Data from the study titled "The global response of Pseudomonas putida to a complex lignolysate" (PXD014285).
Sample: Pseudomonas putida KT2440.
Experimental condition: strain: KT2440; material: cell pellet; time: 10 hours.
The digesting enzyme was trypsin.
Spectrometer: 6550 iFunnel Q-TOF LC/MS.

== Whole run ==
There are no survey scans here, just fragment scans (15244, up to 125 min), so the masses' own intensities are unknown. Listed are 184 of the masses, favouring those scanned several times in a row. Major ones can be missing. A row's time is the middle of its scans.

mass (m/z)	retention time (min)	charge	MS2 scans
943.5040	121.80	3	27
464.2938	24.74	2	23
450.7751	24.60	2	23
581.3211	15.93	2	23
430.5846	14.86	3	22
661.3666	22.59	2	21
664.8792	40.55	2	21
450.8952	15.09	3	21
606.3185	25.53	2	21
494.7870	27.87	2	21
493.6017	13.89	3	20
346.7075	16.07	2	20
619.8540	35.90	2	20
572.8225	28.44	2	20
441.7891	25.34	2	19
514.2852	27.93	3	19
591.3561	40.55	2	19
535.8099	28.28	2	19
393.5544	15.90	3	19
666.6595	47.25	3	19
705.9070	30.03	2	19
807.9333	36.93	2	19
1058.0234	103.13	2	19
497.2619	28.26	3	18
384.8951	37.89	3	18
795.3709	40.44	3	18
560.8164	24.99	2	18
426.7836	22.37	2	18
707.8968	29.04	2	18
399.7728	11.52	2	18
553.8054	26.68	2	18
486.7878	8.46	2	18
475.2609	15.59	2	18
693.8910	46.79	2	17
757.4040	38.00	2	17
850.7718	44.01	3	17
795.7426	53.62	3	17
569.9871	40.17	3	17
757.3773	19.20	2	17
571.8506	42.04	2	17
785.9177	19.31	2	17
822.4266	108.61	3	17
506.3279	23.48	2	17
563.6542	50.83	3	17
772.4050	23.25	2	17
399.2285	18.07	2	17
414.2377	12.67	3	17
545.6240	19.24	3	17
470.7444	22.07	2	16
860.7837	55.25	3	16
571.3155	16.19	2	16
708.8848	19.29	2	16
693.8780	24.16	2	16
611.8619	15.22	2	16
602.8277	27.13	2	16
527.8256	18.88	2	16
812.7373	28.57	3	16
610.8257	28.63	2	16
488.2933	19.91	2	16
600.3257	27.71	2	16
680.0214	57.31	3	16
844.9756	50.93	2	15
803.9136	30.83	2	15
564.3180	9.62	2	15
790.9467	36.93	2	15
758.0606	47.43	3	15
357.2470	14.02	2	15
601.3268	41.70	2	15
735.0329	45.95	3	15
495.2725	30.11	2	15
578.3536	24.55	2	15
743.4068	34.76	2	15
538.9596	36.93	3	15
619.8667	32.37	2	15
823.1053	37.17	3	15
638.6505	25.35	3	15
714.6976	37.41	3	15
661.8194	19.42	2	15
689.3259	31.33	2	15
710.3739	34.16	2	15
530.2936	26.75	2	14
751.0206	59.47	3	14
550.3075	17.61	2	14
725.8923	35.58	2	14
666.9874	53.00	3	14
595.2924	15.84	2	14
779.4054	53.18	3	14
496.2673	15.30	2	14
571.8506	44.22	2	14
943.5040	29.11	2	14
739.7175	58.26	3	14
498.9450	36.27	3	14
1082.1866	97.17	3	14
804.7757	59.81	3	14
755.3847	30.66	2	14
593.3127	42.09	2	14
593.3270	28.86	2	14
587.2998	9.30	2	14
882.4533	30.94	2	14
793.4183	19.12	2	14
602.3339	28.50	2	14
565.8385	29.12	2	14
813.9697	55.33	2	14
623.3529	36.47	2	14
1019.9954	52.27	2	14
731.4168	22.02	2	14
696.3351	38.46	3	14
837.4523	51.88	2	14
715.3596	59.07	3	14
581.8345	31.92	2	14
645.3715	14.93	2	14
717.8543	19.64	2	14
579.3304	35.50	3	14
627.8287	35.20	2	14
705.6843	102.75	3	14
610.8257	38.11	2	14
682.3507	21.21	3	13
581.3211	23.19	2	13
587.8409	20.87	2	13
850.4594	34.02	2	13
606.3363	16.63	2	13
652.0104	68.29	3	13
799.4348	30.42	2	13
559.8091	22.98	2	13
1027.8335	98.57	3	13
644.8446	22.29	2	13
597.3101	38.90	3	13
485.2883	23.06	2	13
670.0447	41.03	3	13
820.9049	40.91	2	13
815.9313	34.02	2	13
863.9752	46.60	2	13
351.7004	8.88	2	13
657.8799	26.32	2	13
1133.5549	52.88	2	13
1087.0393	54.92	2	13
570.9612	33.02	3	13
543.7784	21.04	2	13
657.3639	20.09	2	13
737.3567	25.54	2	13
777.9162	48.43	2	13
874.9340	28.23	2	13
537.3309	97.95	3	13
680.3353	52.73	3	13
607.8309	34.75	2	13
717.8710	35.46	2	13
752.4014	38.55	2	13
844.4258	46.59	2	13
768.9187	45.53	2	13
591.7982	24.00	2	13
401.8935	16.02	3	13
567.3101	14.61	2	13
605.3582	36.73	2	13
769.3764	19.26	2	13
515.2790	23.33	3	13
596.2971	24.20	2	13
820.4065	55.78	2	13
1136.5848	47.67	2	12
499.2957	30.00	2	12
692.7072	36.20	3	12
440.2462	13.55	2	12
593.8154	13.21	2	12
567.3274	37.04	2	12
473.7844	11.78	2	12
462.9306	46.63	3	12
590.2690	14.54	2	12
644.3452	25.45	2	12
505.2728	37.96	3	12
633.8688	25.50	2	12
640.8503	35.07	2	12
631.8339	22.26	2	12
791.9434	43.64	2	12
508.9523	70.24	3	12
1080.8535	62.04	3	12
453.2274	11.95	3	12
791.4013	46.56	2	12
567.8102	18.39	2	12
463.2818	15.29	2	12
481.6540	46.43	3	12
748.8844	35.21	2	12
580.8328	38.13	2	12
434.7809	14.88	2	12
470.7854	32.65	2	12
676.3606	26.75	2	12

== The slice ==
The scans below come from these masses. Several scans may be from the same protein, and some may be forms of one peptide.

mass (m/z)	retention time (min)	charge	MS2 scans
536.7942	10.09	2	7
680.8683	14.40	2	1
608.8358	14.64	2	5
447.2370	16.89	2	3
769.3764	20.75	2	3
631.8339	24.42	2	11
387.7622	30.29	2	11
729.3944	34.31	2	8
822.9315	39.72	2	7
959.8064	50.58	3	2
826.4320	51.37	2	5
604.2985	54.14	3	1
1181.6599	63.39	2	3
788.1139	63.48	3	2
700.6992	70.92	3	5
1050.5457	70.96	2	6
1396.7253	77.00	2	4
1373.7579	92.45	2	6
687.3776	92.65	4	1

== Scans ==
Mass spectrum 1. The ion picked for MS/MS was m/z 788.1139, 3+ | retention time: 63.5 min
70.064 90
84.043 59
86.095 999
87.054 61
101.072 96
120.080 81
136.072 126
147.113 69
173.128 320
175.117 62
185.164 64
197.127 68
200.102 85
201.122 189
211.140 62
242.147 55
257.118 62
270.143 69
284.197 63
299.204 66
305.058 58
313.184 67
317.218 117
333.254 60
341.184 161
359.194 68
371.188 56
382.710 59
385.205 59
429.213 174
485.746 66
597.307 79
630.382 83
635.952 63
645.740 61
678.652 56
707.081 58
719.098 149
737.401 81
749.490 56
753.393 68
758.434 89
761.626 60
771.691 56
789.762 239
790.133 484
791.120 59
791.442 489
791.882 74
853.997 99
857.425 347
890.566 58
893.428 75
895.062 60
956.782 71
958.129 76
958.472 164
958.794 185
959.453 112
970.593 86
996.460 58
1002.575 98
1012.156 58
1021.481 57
Peptide matches:
1. SISAPLSPLQAQQAIVQELAVAK | high
Protein: Oxygen-independent Coproporphyrinogen III oxidase family protein (PP_3781, Q88GE3)
Annotated peaks:
86.095,L/I immonium
173.128,a2
201.122,b2
341.184,b4-H2O
317.218,y3
853.997,y16 2+
1002.575,y19 2+
101.072,Q immonium
70.064,P immonium
758.434,y7
970.593,y9
630.382,y6
147.113,y1
270.143,b3-H2O
359.194,b4
313.184,LQA internal
284.197,AIV internal
84.043,E-H2O immonium

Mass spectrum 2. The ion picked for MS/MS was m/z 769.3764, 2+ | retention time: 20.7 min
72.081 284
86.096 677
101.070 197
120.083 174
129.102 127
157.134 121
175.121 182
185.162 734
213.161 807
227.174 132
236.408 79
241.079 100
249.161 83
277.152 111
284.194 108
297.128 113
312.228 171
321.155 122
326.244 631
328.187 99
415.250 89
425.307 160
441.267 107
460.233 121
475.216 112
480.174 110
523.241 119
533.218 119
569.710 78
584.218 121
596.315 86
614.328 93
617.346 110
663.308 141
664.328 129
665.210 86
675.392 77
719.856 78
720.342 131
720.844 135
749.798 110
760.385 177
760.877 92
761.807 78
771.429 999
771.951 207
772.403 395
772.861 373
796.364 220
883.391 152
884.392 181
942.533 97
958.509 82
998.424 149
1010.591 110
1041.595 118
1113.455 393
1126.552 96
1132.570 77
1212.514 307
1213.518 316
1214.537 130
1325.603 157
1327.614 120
Peptide matches:
1. VLIVDDSPTEMYR | very high
Protein: Protein PilH (pilH, Q88D37)
Annotated peaks:
213.161,b2
185.162,a2
86.096,L/I immonium
326.244,b3
1113.455,y9
1213.518,y10 isotope
1212.514,y10
72.081,V immonium
796.364,y6
175.121,y1
760.385,precursor-H2O 2+
425.307,b4
1325.603,y11
883.391,y7
998.424,y8
663.308,y11 2+
227.174,LI internal
321.155,y2-NH3
328.187,IVD internal
760.877,precursor-NH3 2+
719.856,y12 2+

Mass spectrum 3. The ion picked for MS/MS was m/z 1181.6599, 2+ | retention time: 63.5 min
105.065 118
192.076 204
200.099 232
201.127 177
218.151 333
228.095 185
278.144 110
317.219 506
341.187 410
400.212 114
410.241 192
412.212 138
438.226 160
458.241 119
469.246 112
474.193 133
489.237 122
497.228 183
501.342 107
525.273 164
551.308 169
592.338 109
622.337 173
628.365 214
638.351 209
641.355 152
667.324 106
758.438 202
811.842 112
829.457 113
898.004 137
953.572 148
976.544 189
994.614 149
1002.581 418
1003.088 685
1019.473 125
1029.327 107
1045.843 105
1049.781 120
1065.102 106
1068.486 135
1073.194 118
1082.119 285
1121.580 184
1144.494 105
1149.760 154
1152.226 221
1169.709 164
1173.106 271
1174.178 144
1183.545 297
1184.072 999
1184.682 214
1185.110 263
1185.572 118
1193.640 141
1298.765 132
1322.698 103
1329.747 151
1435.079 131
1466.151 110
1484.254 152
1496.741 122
Same neutral mass as scan 1, in a different charge state and at about the same time. The peaks in common include that scan's b2, y3, y7 and y19 2+.
Peptide matches:
1. SISAPLSPLQAQQAIVQELAVAK | high
Protein: Oxygen-independent Coproporphyrinogen III oxidase family protein (PP_3781, Q88GE3)
Annotated peaks:
1003.088,y19 2+ isotope
317.219,y3
1002.581,y19 2+
341.187,b4-H2O
218.151,y2
638.351,b7-H2O
758.438,y7
410.241,PLQA internal
976.544,b10-H2O
201.127,b2
1169.709,y11
438.226,b5-H2O
953.572,y9-NH3
1193.640,b12
501.342,y5

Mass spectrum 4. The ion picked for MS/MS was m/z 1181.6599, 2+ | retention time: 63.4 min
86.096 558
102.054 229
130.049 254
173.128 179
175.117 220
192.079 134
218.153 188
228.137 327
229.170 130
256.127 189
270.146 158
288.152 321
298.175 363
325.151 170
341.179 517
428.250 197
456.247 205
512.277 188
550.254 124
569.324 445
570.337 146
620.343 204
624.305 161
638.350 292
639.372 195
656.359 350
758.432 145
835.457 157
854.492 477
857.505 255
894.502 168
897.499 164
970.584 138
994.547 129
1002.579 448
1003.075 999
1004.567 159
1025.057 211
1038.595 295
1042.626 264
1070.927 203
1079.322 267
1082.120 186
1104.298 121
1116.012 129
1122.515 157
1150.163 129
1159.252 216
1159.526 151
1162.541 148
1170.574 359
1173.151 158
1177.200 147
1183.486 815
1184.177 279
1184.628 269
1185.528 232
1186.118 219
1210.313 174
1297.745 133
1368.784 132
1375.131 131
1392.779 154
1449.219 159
The same precursor as scan 3 and at about the same time. The peaks in common include scan 3's y2, y7 and y19 2+.
Peptide matches:
1. SISAPLSPLQAQQAIVQELAVAK | very high
Protein: Oxygen-independent Coproporphyrinogen III oxidase family protein (PP_3781, Q88GE3)
Annotated peaks:
1003.075,y19 2+ isotope
86.096,L/I immonium
341.179,b4-H2O
1002.579,y19 2+
569.324,b6
298.175,PLS internal
656.359,b7
288.152,b3
638.350,b7-H2O
857.505,y8
102.054,E immonium
456.247,b5
428.250,a5
256.127,SAP internal
218.153,y2
173.128,a2
897.499,y17 2+
1173.151,precursor-NH3 2+
270.146,b3-H2O
758.432,y7
970.584,y9
1297.745,y12
1368.784,y13
994.547,b10

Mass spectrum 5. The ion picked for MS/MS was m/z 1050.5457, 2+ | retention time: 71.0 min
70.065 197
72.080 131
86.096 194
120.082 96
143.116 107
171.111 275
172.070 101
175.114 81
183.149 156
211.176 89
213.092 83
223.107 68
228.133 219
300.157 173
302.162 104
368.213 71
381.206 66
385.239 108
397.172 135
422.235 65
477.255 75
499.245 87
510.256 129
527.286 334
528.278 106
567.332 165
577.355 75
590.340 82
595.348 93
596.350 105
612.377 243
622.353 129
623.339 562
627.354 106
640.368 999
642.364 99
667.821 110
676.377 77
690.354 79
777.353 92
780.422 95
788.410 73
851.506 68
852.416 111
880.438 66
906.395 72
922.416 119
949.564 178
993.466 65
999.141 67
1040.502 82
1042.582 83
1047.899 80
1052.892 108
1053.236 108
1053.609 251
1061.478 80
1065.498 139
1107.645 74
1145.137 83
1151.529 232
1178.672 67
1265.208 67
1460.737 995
Peptide matches:
1. GIELNIPLVSAAMDTVTEAR | high
Protein: Inosine-5'-monophosphate dehydrogenase (guaB, Q88P22)
Annotated peaks:
640.368,b6
1460.737,y14
623.339,b6-NH3
527.286,b5
171.111,b2
1151.529,y11
228.133,LN internal
70.065,P immonium
86.096,L/I immonium
949.564,b9
300.157,b3
72.080,V immonium
510.256,b5-NH3
622.353,b6-H2O
922.416,y8
143.116,a2
1107.645,b11
1178.672,b12
993.466,y9

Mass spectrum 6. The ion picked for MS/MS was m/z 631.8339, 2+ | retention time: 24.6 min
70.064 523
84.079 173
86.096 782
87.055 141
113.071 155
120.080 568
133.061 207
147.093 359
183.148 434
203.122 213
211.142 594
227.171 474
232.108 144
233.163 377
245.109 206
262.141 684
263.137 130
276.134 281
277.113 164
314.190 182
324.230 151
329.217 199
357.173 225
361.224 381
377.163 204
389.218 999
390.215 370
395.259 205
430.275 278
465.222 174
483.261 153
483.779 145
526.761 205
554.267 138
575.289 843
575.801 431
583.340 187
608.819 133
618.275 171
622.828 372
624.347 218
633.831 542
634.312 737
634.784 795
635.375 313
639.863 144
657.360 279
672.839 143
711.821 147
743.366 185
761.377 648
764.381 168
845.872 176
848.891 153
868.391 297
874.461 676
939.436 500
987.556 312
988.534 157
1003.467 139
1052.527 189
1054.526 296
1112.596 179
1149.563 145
Peptide matches:
1. LPLASGSLFDDK | very high
Protein: Oxygen-independent Coproporphyrinogen III oxidase family protein (PP_3781, Q88GE3)
Annotated peaks:
575.289,y11 2+
86.096,L/I immonium
262.141,y2
211.142,b2
120.080,F immonium
70.064,P immonium
939.436,y9
183.148,a2
622.828,precursor-H2O 2+
868.391,y8
245.109,y2-NH3
395.259,b4
526.761,y10 2+
377.163,y3
1052.527,y10
84.079,K-NH3 immonium
324.230,b3
1149.563,y11

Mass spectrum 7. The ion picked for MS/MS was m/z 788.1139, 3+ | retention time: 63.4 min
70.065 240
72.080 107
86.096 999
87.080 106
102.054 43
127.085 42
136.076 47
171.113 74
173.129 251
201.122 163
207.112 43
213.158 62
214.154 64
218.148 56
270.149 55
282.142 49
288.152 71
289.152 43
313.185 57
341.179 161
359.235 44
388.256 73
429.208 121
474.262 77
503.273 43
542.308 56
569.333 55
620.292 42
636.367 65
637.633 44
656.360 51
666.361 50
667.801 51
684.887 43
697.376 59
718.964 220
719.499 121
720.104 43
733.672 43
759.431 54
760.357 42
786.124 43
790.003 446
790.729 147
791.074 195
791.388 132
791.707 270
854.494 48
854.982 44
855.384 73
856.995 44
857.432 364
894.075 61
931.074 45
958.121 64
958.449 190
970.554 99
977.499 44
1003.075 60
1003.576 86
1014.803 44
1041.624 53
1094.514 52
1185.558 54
The same neutral mass as scan 4, at another charge and at about the same time. The peaks in common include scan 4's b3, b6, b7 and y2.
Peptide matches:
1. SISAPLSPLQAQQAIVQELAVAK | high
Protein: Oxygen-independent Coproporphyrinogen III oxidase family protein (PP_3781, Q88GE3)
Annotated peaks:
86.096,L/I immonium
173.129,a2
70.065,P immonium
201.122,b2
341.179,b4-H2O
72.080,V immonium
388.256,y4
288.152,b3
636.367,PLSPLQ internal
313.185,LQA internal
218.148,y2
569.333,b6
270.149,b3-H2O
1041.624,y10
656.360,b7
102.054,E immonium
684.887,y13 2+

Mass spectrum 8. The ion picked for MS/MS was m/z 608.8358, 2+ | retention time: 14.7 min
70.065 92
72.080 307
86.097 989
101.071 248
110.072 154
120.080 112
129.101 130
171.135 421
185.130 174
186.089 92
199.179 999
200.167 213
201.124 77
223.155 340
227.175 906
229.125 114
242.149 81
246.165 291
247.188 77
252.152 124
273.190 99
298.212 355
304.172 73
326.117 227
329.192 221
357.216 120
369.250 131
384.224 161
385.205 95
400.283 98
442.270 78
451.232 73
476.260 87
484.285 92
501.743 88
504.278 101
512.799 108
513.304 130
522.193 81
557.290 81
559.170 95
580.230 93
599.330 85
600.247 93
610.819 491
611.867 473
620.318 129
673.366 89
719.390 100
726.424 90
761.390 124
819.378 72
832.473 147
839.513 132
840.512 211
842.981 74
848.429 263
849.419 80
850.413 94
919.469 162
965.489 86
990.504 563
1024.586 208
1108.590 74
Peptide matches:
1. LIAASDAVMVAR | high
Protein: Pyruvate kinase (pykA, Q88N54)
Annotated peaks:
199.179,a2
86.097,L/I immonium
227.175,b2
990.504,y10
298.212,b3
72.080,V immonium
848.429,y8
919.469,y9
369.250,b4
761.390,y7
476.260,y4
451.232,y9-H2O 2+

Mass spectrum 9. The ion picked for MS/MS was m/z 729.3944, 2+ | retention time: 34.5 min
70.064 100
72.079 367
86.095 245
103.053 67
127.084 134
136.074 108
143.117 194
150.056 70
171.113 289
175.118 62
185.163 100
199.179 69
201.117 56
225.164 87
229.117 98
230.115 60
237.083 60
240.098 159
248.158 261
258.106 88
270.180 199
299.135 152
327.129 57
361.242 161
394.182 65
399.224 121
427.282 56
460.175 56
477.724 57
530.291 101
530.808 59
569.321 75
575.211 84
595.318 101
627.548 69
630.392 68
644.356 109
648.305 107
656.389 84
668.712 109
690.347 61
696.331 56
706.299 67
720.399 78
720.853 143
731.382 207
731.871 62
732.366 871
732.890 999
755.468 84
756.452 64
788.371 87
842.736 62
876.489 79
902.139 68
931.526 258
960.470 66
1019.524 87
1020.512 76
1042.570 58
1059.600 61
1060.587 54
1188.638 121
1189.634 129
Peptide matches:
1. GLVEQGDWVILTK | very high
Protein: Pyruvate kinase (pykA, Q88N54)
Annotated peaks:
72.079,V immonium
171.113,b2
248.158,y2
931.526,y8
86.095,L/I immonium
270.180,b3
143.117,a2
361.242,y3
1189.634,y10 isotope
1188.638,y10
399.224,b4
644.356,y11 2+
530.291,y9 2+
720.399,precursor-H2O 2+
1059.600,y9
1042.570,y9-NH3

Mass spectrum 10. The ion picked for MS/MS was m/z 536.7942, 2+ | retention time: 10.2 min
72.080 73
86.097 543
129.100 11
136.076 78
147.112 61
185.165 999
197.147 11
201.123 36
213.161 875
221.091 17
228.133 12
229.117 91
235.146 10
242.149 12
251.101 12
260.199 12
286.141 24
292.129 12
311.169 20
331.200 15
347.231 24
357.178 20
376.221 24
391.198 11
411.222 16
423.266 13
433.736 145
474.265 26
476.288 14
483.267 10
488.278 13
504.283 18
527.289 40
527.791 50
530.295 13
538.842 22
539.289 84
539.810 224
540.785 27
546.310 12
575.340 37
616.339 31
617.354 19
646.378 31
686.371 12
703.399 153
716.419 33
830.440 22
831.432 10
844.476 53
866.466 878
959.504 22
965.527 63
Peptide matches:
1. LDGAVEEVIK | very high
Protein: Skp-like protein (PP_1600, Q88MH1)
Annotated peaks:
86.097,L/I immonium
229.117,b2
72.080,V immonium
147.112,y1
844.476,y8
527.791,precursor-H2O 2+
201.123,a2
716.419,y6
286.141,b3
959.504,y9
357.178,b4
617.354,y5
228.133,GAV internal
260.199,y2

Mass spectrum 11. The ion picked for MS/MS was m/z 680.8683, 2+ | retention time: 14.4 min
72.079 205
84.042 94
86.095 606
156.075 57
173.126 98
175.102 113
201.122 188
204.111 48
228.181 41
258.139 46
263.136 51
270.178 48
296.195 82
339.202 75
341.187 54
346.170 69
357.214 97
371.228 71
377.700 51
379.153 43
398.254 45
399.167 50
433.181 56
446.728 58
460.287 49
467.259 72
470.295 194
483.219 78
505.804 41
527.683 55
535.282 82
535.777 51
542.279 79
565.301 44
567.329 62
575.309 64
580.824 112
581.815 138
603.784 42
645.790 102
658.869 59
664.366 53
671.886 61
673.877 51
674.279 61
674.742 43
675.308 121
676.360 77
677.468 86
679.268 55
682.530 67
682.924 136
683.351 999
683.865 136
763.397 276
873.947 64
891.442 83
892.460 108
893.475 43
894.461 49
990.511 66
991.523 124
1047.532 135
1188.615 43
Peptide matches:
1. ISLGVQSTDTALR | very high
Protein: Oxygen-independent Coproporphyrinogen III oxidase family protein (PP_3781, Q88GE3)
Annotated peaks:
86.095,L/I immonium
763.397,y7
72.079,V immonium
470.295,b5
201.122,b2
1047.532,y10
580.824,y11 2+
173.126,a2
357.214,SLGV internal
891.442,y8
296.195,b3-H2O
676.360,y6
371.228,b4
990.511,y9
575.309,y5
460.287,y4
270.178,LGV internal

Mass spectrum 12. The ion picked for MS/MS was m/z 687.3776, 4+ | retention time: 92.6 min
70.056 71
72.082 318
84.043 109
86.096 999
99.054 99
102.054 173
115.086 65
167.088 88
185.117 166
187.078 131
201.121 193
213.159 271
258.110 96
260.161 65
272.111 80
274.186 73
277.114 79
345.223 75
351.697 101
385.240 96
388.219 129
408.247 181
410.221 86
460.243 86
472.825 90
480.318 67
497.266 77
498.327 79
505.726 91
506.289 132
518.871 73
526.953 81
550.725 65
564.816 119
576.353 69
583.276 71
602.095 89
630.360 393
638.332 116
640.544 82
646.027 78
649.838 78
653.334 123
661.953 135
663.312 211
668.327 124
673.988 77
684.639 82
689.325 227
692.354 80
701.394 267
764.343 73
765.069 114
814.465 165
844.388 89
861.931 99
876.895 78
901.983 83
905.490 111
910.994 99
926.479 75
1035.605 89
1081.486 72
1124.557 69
Peptide matches:
1. IVATLGPASNSPEVIEQLILAGLDVAR | moderate
2. IVATLGPASNSPEVLEQLILAGLDVAR | very low
Protein: Pyruvate kinase (pykA, Q88N54)
Annotated peaks (top candidate):
86.096,L/I immonium
630.360,y6
72.082,V immonium
213.159,b2
701.394,y7
102.054,E immonium
814.465,y8
84.043,E-H2O immonium
385.240,b4
460.243,y4
498.327,b5
345.223,y3
576.353,y11-NH3 2+
480.318,b5-H2O

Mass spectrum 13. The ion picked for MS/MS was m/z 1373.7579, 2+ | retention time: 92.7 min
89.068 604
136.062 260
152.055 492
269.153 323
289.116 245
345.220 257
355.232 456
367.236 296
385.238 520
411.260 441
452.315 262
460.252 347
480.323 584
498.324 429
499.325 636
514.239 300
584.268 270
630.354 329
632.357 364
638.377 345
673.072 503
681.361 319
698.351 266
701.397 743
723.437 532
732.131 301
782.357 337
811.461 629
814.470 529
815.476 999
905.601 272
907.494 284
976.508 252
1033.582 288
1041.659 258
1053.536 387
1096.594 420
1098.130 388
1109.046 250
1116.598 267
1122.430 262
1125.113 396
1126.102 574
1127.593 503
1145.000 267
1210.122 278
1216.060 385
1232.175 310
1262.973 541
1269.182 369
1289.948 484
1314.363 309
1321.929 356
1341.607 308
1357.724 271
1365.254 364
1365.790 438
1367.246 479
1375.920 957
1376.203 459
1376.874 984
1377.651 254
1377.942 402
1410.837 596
Peptide matches:
1. IVATLGPASNSPEVIEQLILAGLDVAR | moderate
2. IVATLGPASNSPEVLEQLILAGLDVAR | very low
Protein: Pyruvate kinase (pykA, Q88N54)
Annotated peaks (top candidate):
701.397,y7
811.461,y15-NH3 2+
1410.837,y13
480.323,b5-H2O
723.437,b8
814.470,y8
385.238,b4
355.232,QLI internal
498.324,b5
1096.594,y21 2+
1125.113,y22 2+
1365.254,precursor-NH3 2+
460.252,y4
630.354,y6
1232.175,y24 2+
367.236,b4-H2O
907.494,b10-NH3
1116.598,y22-NH3 2+
345.220,y3

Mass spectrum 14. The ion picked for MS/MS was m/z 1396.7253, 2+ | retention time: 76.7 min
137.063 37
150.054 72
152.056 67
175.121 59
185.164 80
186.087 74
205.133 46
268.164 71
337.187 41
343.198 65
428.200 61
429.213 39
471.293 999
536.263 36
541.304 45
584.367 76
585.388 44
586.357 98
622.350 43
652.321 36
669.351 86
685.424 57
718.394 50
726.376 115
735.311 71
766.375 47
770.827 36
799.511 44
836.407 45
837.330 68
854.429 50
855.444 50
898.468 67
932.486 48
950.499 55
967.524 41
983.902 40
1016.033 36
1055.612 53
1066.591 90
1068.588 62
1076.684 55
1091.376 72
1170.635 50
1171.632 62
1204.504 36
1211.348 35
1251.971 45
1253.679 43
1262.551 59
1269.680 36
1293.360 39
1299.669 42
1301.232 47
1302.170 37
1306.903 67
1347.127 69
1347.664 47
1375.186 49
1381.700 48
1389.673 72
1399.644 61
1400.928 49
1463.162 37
Peptide matches: no reliable match

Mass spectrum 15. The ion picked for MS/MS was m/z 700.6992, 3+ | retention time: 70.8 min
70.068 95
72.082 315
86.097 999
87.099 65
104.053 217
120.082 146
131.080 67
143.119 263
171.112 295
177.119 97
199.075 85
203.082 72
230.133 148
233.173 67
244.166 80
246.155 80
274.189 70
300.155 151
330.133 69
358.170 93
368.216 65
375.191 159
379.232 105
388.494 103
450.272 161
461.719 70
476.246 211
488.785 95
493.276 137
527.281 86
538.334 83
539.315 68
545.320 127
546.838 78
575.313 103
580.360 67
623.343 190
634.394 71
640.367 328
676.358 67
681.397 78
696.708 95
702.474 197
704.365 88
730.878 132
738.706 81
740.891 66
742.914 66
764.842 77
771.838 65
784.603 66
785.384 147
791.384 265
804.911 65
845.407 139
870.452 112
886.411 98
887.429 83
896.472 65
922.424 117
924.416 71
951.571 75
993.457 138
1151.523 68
Same neutral mass as scan 5, at another charge and at about the same time. Shared peaks include scan 5's b2, b3, b5, b6, y8, y9 and y11.
Peptide matches:
1. GIELNIPLVSAAMDTVTEAR | very high
Protein: Inosine-5'-monophosphate dehydrogenase (guaB, Q88P22)
Annotated peaks:
86.097,L/I immonium
640.367,b6
72.082,V immonium
171.112,b2
791.384,y7
143.119,a2
104.053,M immonium
476.246,y4
623.343,b6-NH3
300.155,b3
993.457,y9
730.878,y14 2+
922.424,y8
575.313,y5
358.170,y3-NH3
527.281,b5
246.155,y2
461.719,y8 2+
1151.523,y11
539.315,PLVSAA internal
676.358,y6

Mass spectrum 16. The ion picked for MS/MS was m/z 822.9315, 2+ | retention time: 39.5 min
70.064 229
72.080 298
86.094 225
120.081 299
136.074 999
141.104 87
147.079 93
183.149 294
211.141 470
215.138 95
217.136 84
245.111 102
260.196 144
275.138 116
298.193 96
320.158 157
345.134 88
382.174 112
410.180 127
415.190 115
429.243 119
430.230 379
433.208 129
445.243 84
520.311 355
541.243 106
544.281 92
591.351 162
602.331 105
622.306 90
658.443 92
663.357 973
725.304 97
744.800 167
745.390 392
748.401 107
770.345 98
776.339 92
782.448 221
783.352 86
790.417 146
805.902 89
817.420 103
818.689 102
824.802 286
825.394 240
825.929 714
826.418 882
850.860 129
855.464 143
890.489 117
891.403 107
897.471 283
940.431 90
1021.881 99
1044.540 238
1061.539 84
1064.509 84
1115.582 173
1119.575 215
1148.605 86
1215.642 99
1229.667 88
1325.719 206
Peptide matches:
1. GVYPIAFDPAALPADK | high
Protein: Pyruvate kinase (pykA, Q88N54)
Annotated peaks:
136.074,Y immonium
663.357,y13 2+
430.230,y4
120.081,F immonium
72.080,V immonium
897.471,y9
1044.540,y10
70.064,P immonium
86.094,L/I immonium
782.448,y8
1325.719,y13
1115.582,y11
320.158,b3
748.401,b7
245.111,y2-NH3
1215.642,b12
544.281,PIAFD internal
445.243,YPIA internal

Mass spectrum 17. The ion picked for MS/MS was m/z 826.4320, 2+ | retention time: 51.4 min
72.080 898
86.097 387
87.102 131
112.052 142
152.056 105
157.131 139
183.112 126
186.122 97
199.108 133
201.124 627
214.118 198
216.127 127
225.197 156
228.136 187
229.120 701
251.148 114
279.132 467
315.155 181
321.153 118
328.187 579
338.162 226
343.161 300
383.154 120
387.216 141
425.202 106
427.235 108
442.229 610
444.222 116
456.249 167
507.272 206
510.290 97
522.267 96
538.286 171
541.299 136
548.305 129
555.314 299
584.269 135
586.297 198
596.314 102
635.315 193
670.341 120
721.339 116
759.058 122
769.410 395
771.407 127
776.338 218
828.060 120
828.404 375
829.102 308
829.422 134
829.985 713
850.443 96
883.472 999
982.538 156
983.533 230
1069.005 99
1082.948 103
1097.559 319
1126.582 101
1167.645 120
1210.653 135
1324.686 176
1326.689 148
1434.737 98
Peptide matches:
1. DLVNLDVPSITFYR | very high
Protein: Oxygen-independent Coproporphyrinogen III oxidase family protein (PP_3781, Q88GE3)
Annotated peaks:
883.472,y7
72.080,V immonium
229.120,b2
201.124,a2
442.229,b4
328.187,b3
769.410,b7
86.097,L/I immonium
1097.559,y9
343.161,NLD internal
555.314,b5
586.297,y4
214.118,VN internal
228.136,NL internal
1324.686,y11
538.286,b5-NH3
982.538,y8
1210.653,y10
1167.645,b11
670.341,b6
321.153,y2-NH3
425.202,b4-NH3
186.122,VN-CO internal

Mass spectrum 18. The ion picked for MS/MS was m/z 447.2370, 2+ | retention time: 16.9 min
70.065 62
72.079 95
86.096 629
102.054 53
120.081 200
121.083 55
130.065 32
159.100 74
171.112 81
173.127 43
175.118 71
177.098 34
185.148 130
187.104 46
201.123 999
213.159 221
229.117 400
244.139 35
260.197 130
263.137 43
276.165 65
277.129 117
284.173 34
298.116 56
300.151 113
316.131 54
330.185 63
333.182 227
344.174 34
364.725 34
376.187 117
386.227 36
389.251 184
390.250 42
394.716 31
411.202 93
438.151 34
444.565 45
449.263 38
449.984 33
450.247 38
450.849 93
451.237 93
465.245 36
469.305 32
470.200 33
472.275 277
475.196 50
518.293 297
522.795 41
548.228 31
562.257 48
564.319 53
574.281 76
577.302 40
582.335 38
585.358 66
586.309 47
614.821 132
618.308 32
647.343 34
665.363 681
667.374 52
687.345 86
Peptide matches:
1. DLFELTR | very high
Protein: Inosine-5'-monophosphate dehydrogenase (guaB, Q88P22)
Annotated peaks:
201.123,a2
665.363,y5
86.096,L/I immonium
229.117,b2
518.293,y4
333.182,y5 2+
120.081,F immonium
389.251,y3
376.187,b3
175.118,y1
276.165,y2
121.083,F immonium isotope
102.054,E immonium
647.343,y5-H2O
618.308,b5

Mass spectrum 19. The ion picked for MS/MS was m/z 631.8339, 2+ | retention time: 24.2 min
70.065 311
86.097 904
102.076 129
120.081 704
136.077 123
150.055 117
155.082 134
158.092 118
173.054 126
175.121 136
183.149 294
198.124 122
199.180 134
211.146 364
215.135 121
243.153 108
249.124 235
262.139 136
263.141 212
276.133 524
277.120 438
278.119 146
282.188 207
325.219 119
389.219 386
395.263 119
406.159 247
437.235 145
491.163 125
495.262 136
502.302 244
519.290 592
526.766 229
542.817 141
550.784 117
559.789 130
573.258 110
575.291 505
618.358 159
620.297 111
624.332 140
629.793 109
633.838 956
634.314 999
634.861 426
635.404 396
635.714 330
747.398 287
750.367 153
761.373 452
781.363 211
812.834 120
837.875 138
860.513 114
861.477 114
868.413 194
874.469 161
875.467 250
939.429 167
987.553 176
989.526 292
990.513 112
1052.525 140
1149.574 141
The same precursor as scan 6 and at about the same time. Recurring here: scan 6's b2, b4, y2, y9, y10, y10 2+, y11 and y11 2+.
Peptide matches:
1. LPLASGSLFDDK | very high
Protein: Oxygen-independent Coproporphyrinogen III oxidase family protein (PP_3781, Q88GE3)
Annotated peaks:
86.097,L/I immonium
120.081,F immonium
575.291,y11 2+
211.146,b2
70.065,P immonium
183.149,a2
526.766,y10 2+
781.363,y7
868.413,y8
939.429,y9
1149.574,y11
1052.525,y10
262.139,y2
395.263,b4
620.297,y5-NH3

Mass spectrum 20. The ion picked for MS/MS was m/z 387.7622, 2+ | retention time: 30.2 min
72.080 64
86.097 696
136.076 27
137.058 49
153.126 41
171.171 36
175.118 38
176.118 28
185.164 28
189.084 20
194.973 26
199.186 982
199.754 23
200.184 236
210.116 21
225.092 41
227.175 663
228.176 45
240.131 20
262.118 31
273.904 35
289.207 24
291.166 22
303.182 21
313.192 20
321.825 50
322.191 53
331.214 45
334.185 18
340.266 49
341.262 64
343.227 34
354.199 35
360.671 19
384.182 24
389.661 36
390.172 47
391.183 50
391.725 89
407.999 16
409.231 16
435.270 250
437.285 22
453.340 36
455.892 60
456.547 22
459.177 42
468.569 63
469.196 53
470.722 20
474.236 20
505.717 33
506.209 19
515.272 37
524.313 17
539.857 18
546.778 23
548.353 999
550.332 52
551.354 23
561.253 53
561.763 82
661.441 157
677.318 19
Peptide matches: unknown

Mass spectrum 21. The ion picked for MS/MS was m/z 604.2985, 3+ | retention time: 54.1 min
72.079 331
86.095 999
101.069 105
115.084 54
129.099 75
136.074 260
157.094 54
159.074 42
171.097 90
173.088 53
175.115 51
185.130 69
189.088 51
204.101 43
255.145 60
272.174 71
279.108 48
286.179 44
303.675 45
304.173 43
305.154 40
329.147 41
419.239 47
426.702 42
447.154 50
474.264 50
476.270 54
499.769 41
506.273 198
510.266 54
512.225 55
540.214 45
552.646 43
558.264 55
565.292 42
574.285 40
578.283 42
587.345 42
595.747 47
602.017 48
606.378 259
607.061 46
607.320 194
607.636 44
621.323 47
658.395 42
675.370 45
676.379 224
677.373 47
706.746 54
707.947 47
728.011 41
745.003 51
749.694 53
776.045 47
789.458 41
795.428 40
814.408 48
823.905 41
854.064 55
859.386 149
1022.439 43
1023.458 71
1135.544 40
Peptide matches:
1. LAAEMEVDYLAVSFPR | moderate
Annotated peaks:
86.095,L/I immonium
72.079,V immonium
136.074,Y immonium
676.379,y6
506.273,y4
859.386,b8
272.174,y2
185.130,b2
255.145,y2-NH3
419.239,y3
1022.439,b9
789.458,y7
1135.544,b10

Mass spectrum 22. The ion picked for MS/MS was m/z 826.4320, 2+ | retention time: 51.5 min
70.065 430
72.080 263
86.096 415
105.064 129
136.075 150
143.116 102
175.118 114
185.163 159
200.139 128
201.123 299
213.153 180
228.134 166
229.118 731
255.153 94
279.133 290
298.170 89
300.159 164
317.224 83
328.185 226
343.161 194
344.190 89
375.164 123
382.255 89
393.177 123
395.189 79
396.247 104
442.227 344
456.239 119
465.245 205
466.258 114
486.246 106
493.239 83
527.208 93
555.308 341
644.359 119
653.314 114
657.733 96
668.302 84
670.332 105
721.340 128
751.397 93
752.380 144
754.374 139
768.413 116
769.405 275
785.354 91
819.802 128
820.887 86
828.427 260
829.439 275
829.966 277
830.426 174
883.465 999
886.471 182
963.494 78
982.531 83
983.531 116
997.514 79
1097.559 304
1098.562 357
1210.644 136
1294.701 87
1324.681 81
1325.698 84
The same precursor as scan 17 and at about the same time. Recurring here: scan 17's b5, b6, b7, y7, y8, y9, y10 and y11.
Peptide matches:
1. DLVNLDVPSITFYR | very high
Protein: Oxygen-independent Coproporphyrinogen III oxidase family protein (PP_3781, Q88GE3)
Annotated peaks:
883.465,y7
229.118,b2
70.065,P immonium
86.096,L/I immonium
1098.562,y9 isotope
442.227,b4
555.308,b5
1097.559,y9
201.123,a2
769.405,b7
72.080,V immonium
328.185,b3
343.161,NLD internal
228.134,NL internal
136.075,Y immonium
752.380,b7-NH3
1210.644,y10
200.139,NL-CO internal
175.118,y1
653.314,b6-NH3
670.332,b6
751.397,b7-H2O
982.531,y8
1324.681,y11

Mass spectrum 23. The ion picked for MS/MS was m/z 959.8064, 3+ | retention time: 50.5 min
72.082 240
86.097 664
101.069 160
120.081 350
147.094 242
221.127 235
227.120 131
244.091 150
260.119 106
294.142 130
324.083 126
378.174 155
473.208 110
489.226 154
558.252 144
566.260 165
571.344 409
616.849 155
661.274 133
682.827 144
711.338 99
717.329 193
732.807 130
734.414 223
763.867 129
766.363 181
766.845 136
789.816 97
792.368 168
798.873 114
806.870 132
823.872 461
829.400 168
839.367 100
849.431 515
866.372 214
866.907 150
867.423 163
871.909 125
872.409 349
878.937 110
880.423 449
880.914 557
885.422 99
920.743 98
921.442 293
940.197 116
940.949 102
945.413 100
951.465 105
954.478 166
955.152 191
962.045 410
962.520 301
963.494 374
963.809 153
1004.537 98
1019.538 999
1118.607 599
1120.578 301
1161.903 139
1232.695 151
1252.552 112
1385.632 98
Peptide matches:
1. FTFSTAHPLTEGNQDIVGIDYPDLVK | high
Protein: Pyruvate kinase (pykA, Q88N54)
Annotated peaks:
1019.538,y9
86.097,L/I immonium
1118.607,y10
849.431,y7
823.872,b15 2+
880.423,b16 2+
571.344,y5
120.081,F immonium
962.520,y8
921.442,b17-NH3 2+
72.082,V immonium
221.127,a2
734.414,y6
766.363,b14 2+
792.368,b7
566.260,b5-H2O
244.091,QD internal
871.909,b16-NH3 2+
878.937,y16-H2O 2+
1385.632,b13-H2O

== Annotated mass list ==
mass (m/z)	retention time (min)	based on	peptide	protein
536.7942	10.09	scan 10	LDGAVEEVIK	Skp-like protein (Q88MH1)
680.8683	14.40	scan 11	ISLGVQSTDTALR	Oxygen-independent Coproporphyrinogen III oxidase family protein (Q88GE3)
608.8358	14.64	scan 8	LIAASDAVMVAR	pykA
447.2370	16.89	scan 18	DLFELTR	guaB
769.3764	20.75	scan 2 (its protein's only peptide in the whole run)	VLIVDDSPTEMYR	pilH (rests on one peptide)
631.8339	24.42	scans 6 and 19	LPLASGSLFDDK	Oxygen-independent Coproporphyrinogen III oxidase family protein (Q88GE3)
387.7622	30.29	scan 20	not assigned	-
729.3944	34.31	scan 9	GLVEQGDWVILTK	pykA
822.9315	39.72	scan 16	GVYPIAFDPAALPADK	pykA
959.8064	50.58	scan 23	FTFSTAHPLTEGNQDIVGIDYPDLVK	pykA
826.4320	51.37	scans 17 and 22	DLVNLDVPSITFYR	Oxygen-independent Coproporphyrinogen III oxidase family protein (Q88GE3)
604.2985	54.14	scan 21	LAAEMEVDYLAVSFPR (uncertain)	-
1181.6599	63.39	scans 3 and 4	SISAPLSPLQAQQAIVQELAVAK	Oxygen-independent Coproporphyrinogen III oxidase family protein (Q88GE3)
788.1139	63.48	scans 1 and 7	SISAPLSPLQAQQAIVQELAVAK	Oxygen-independent Coproporphyrinogen III oxidase family protein (Q88GE3)
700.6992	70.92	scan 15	GIELNIPLVSAAMDTVTEAR	guaB
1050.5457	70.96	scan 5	GIELNIPLVSAAMDTVTEAR	guaB
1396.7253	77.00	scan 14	not assigned	-
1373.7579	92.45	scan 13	IVATLGPASNSPEVIEQLILAGLDVAR (I or L uncertain)	pykA
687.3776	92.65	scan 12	IVATLGPASNSPEVIEQLILAGLDVAR (I or L uncertain)	pykA

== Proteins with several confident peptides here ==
- Scans 1, 3, 4, 6, 7, 11, 17, 19 and 22: 4 peptides of Oxygen-independent Coproporphyrinogen III oxidase family protein (PP_3781, Q88GE3). These scans cover residues 50-72, 188-200, 248-261 and 370-381 of its 471 residues.
- Scans 5, 15 and 18: 2 peptides of Inosine-5'-monophosphate dehydrogenase (guaB, Q88P22). These scans cover residues 37-56 and 108-114 of its 489 residues.
- Scans 8, 9, 12, 13, 16 and 23: 5 peptides of Pyruvate kinase (pykA, Q88N54). These scans cover residues 8-34, 92-117, 237-248, 420-435 and 448-460 of its 484 residues.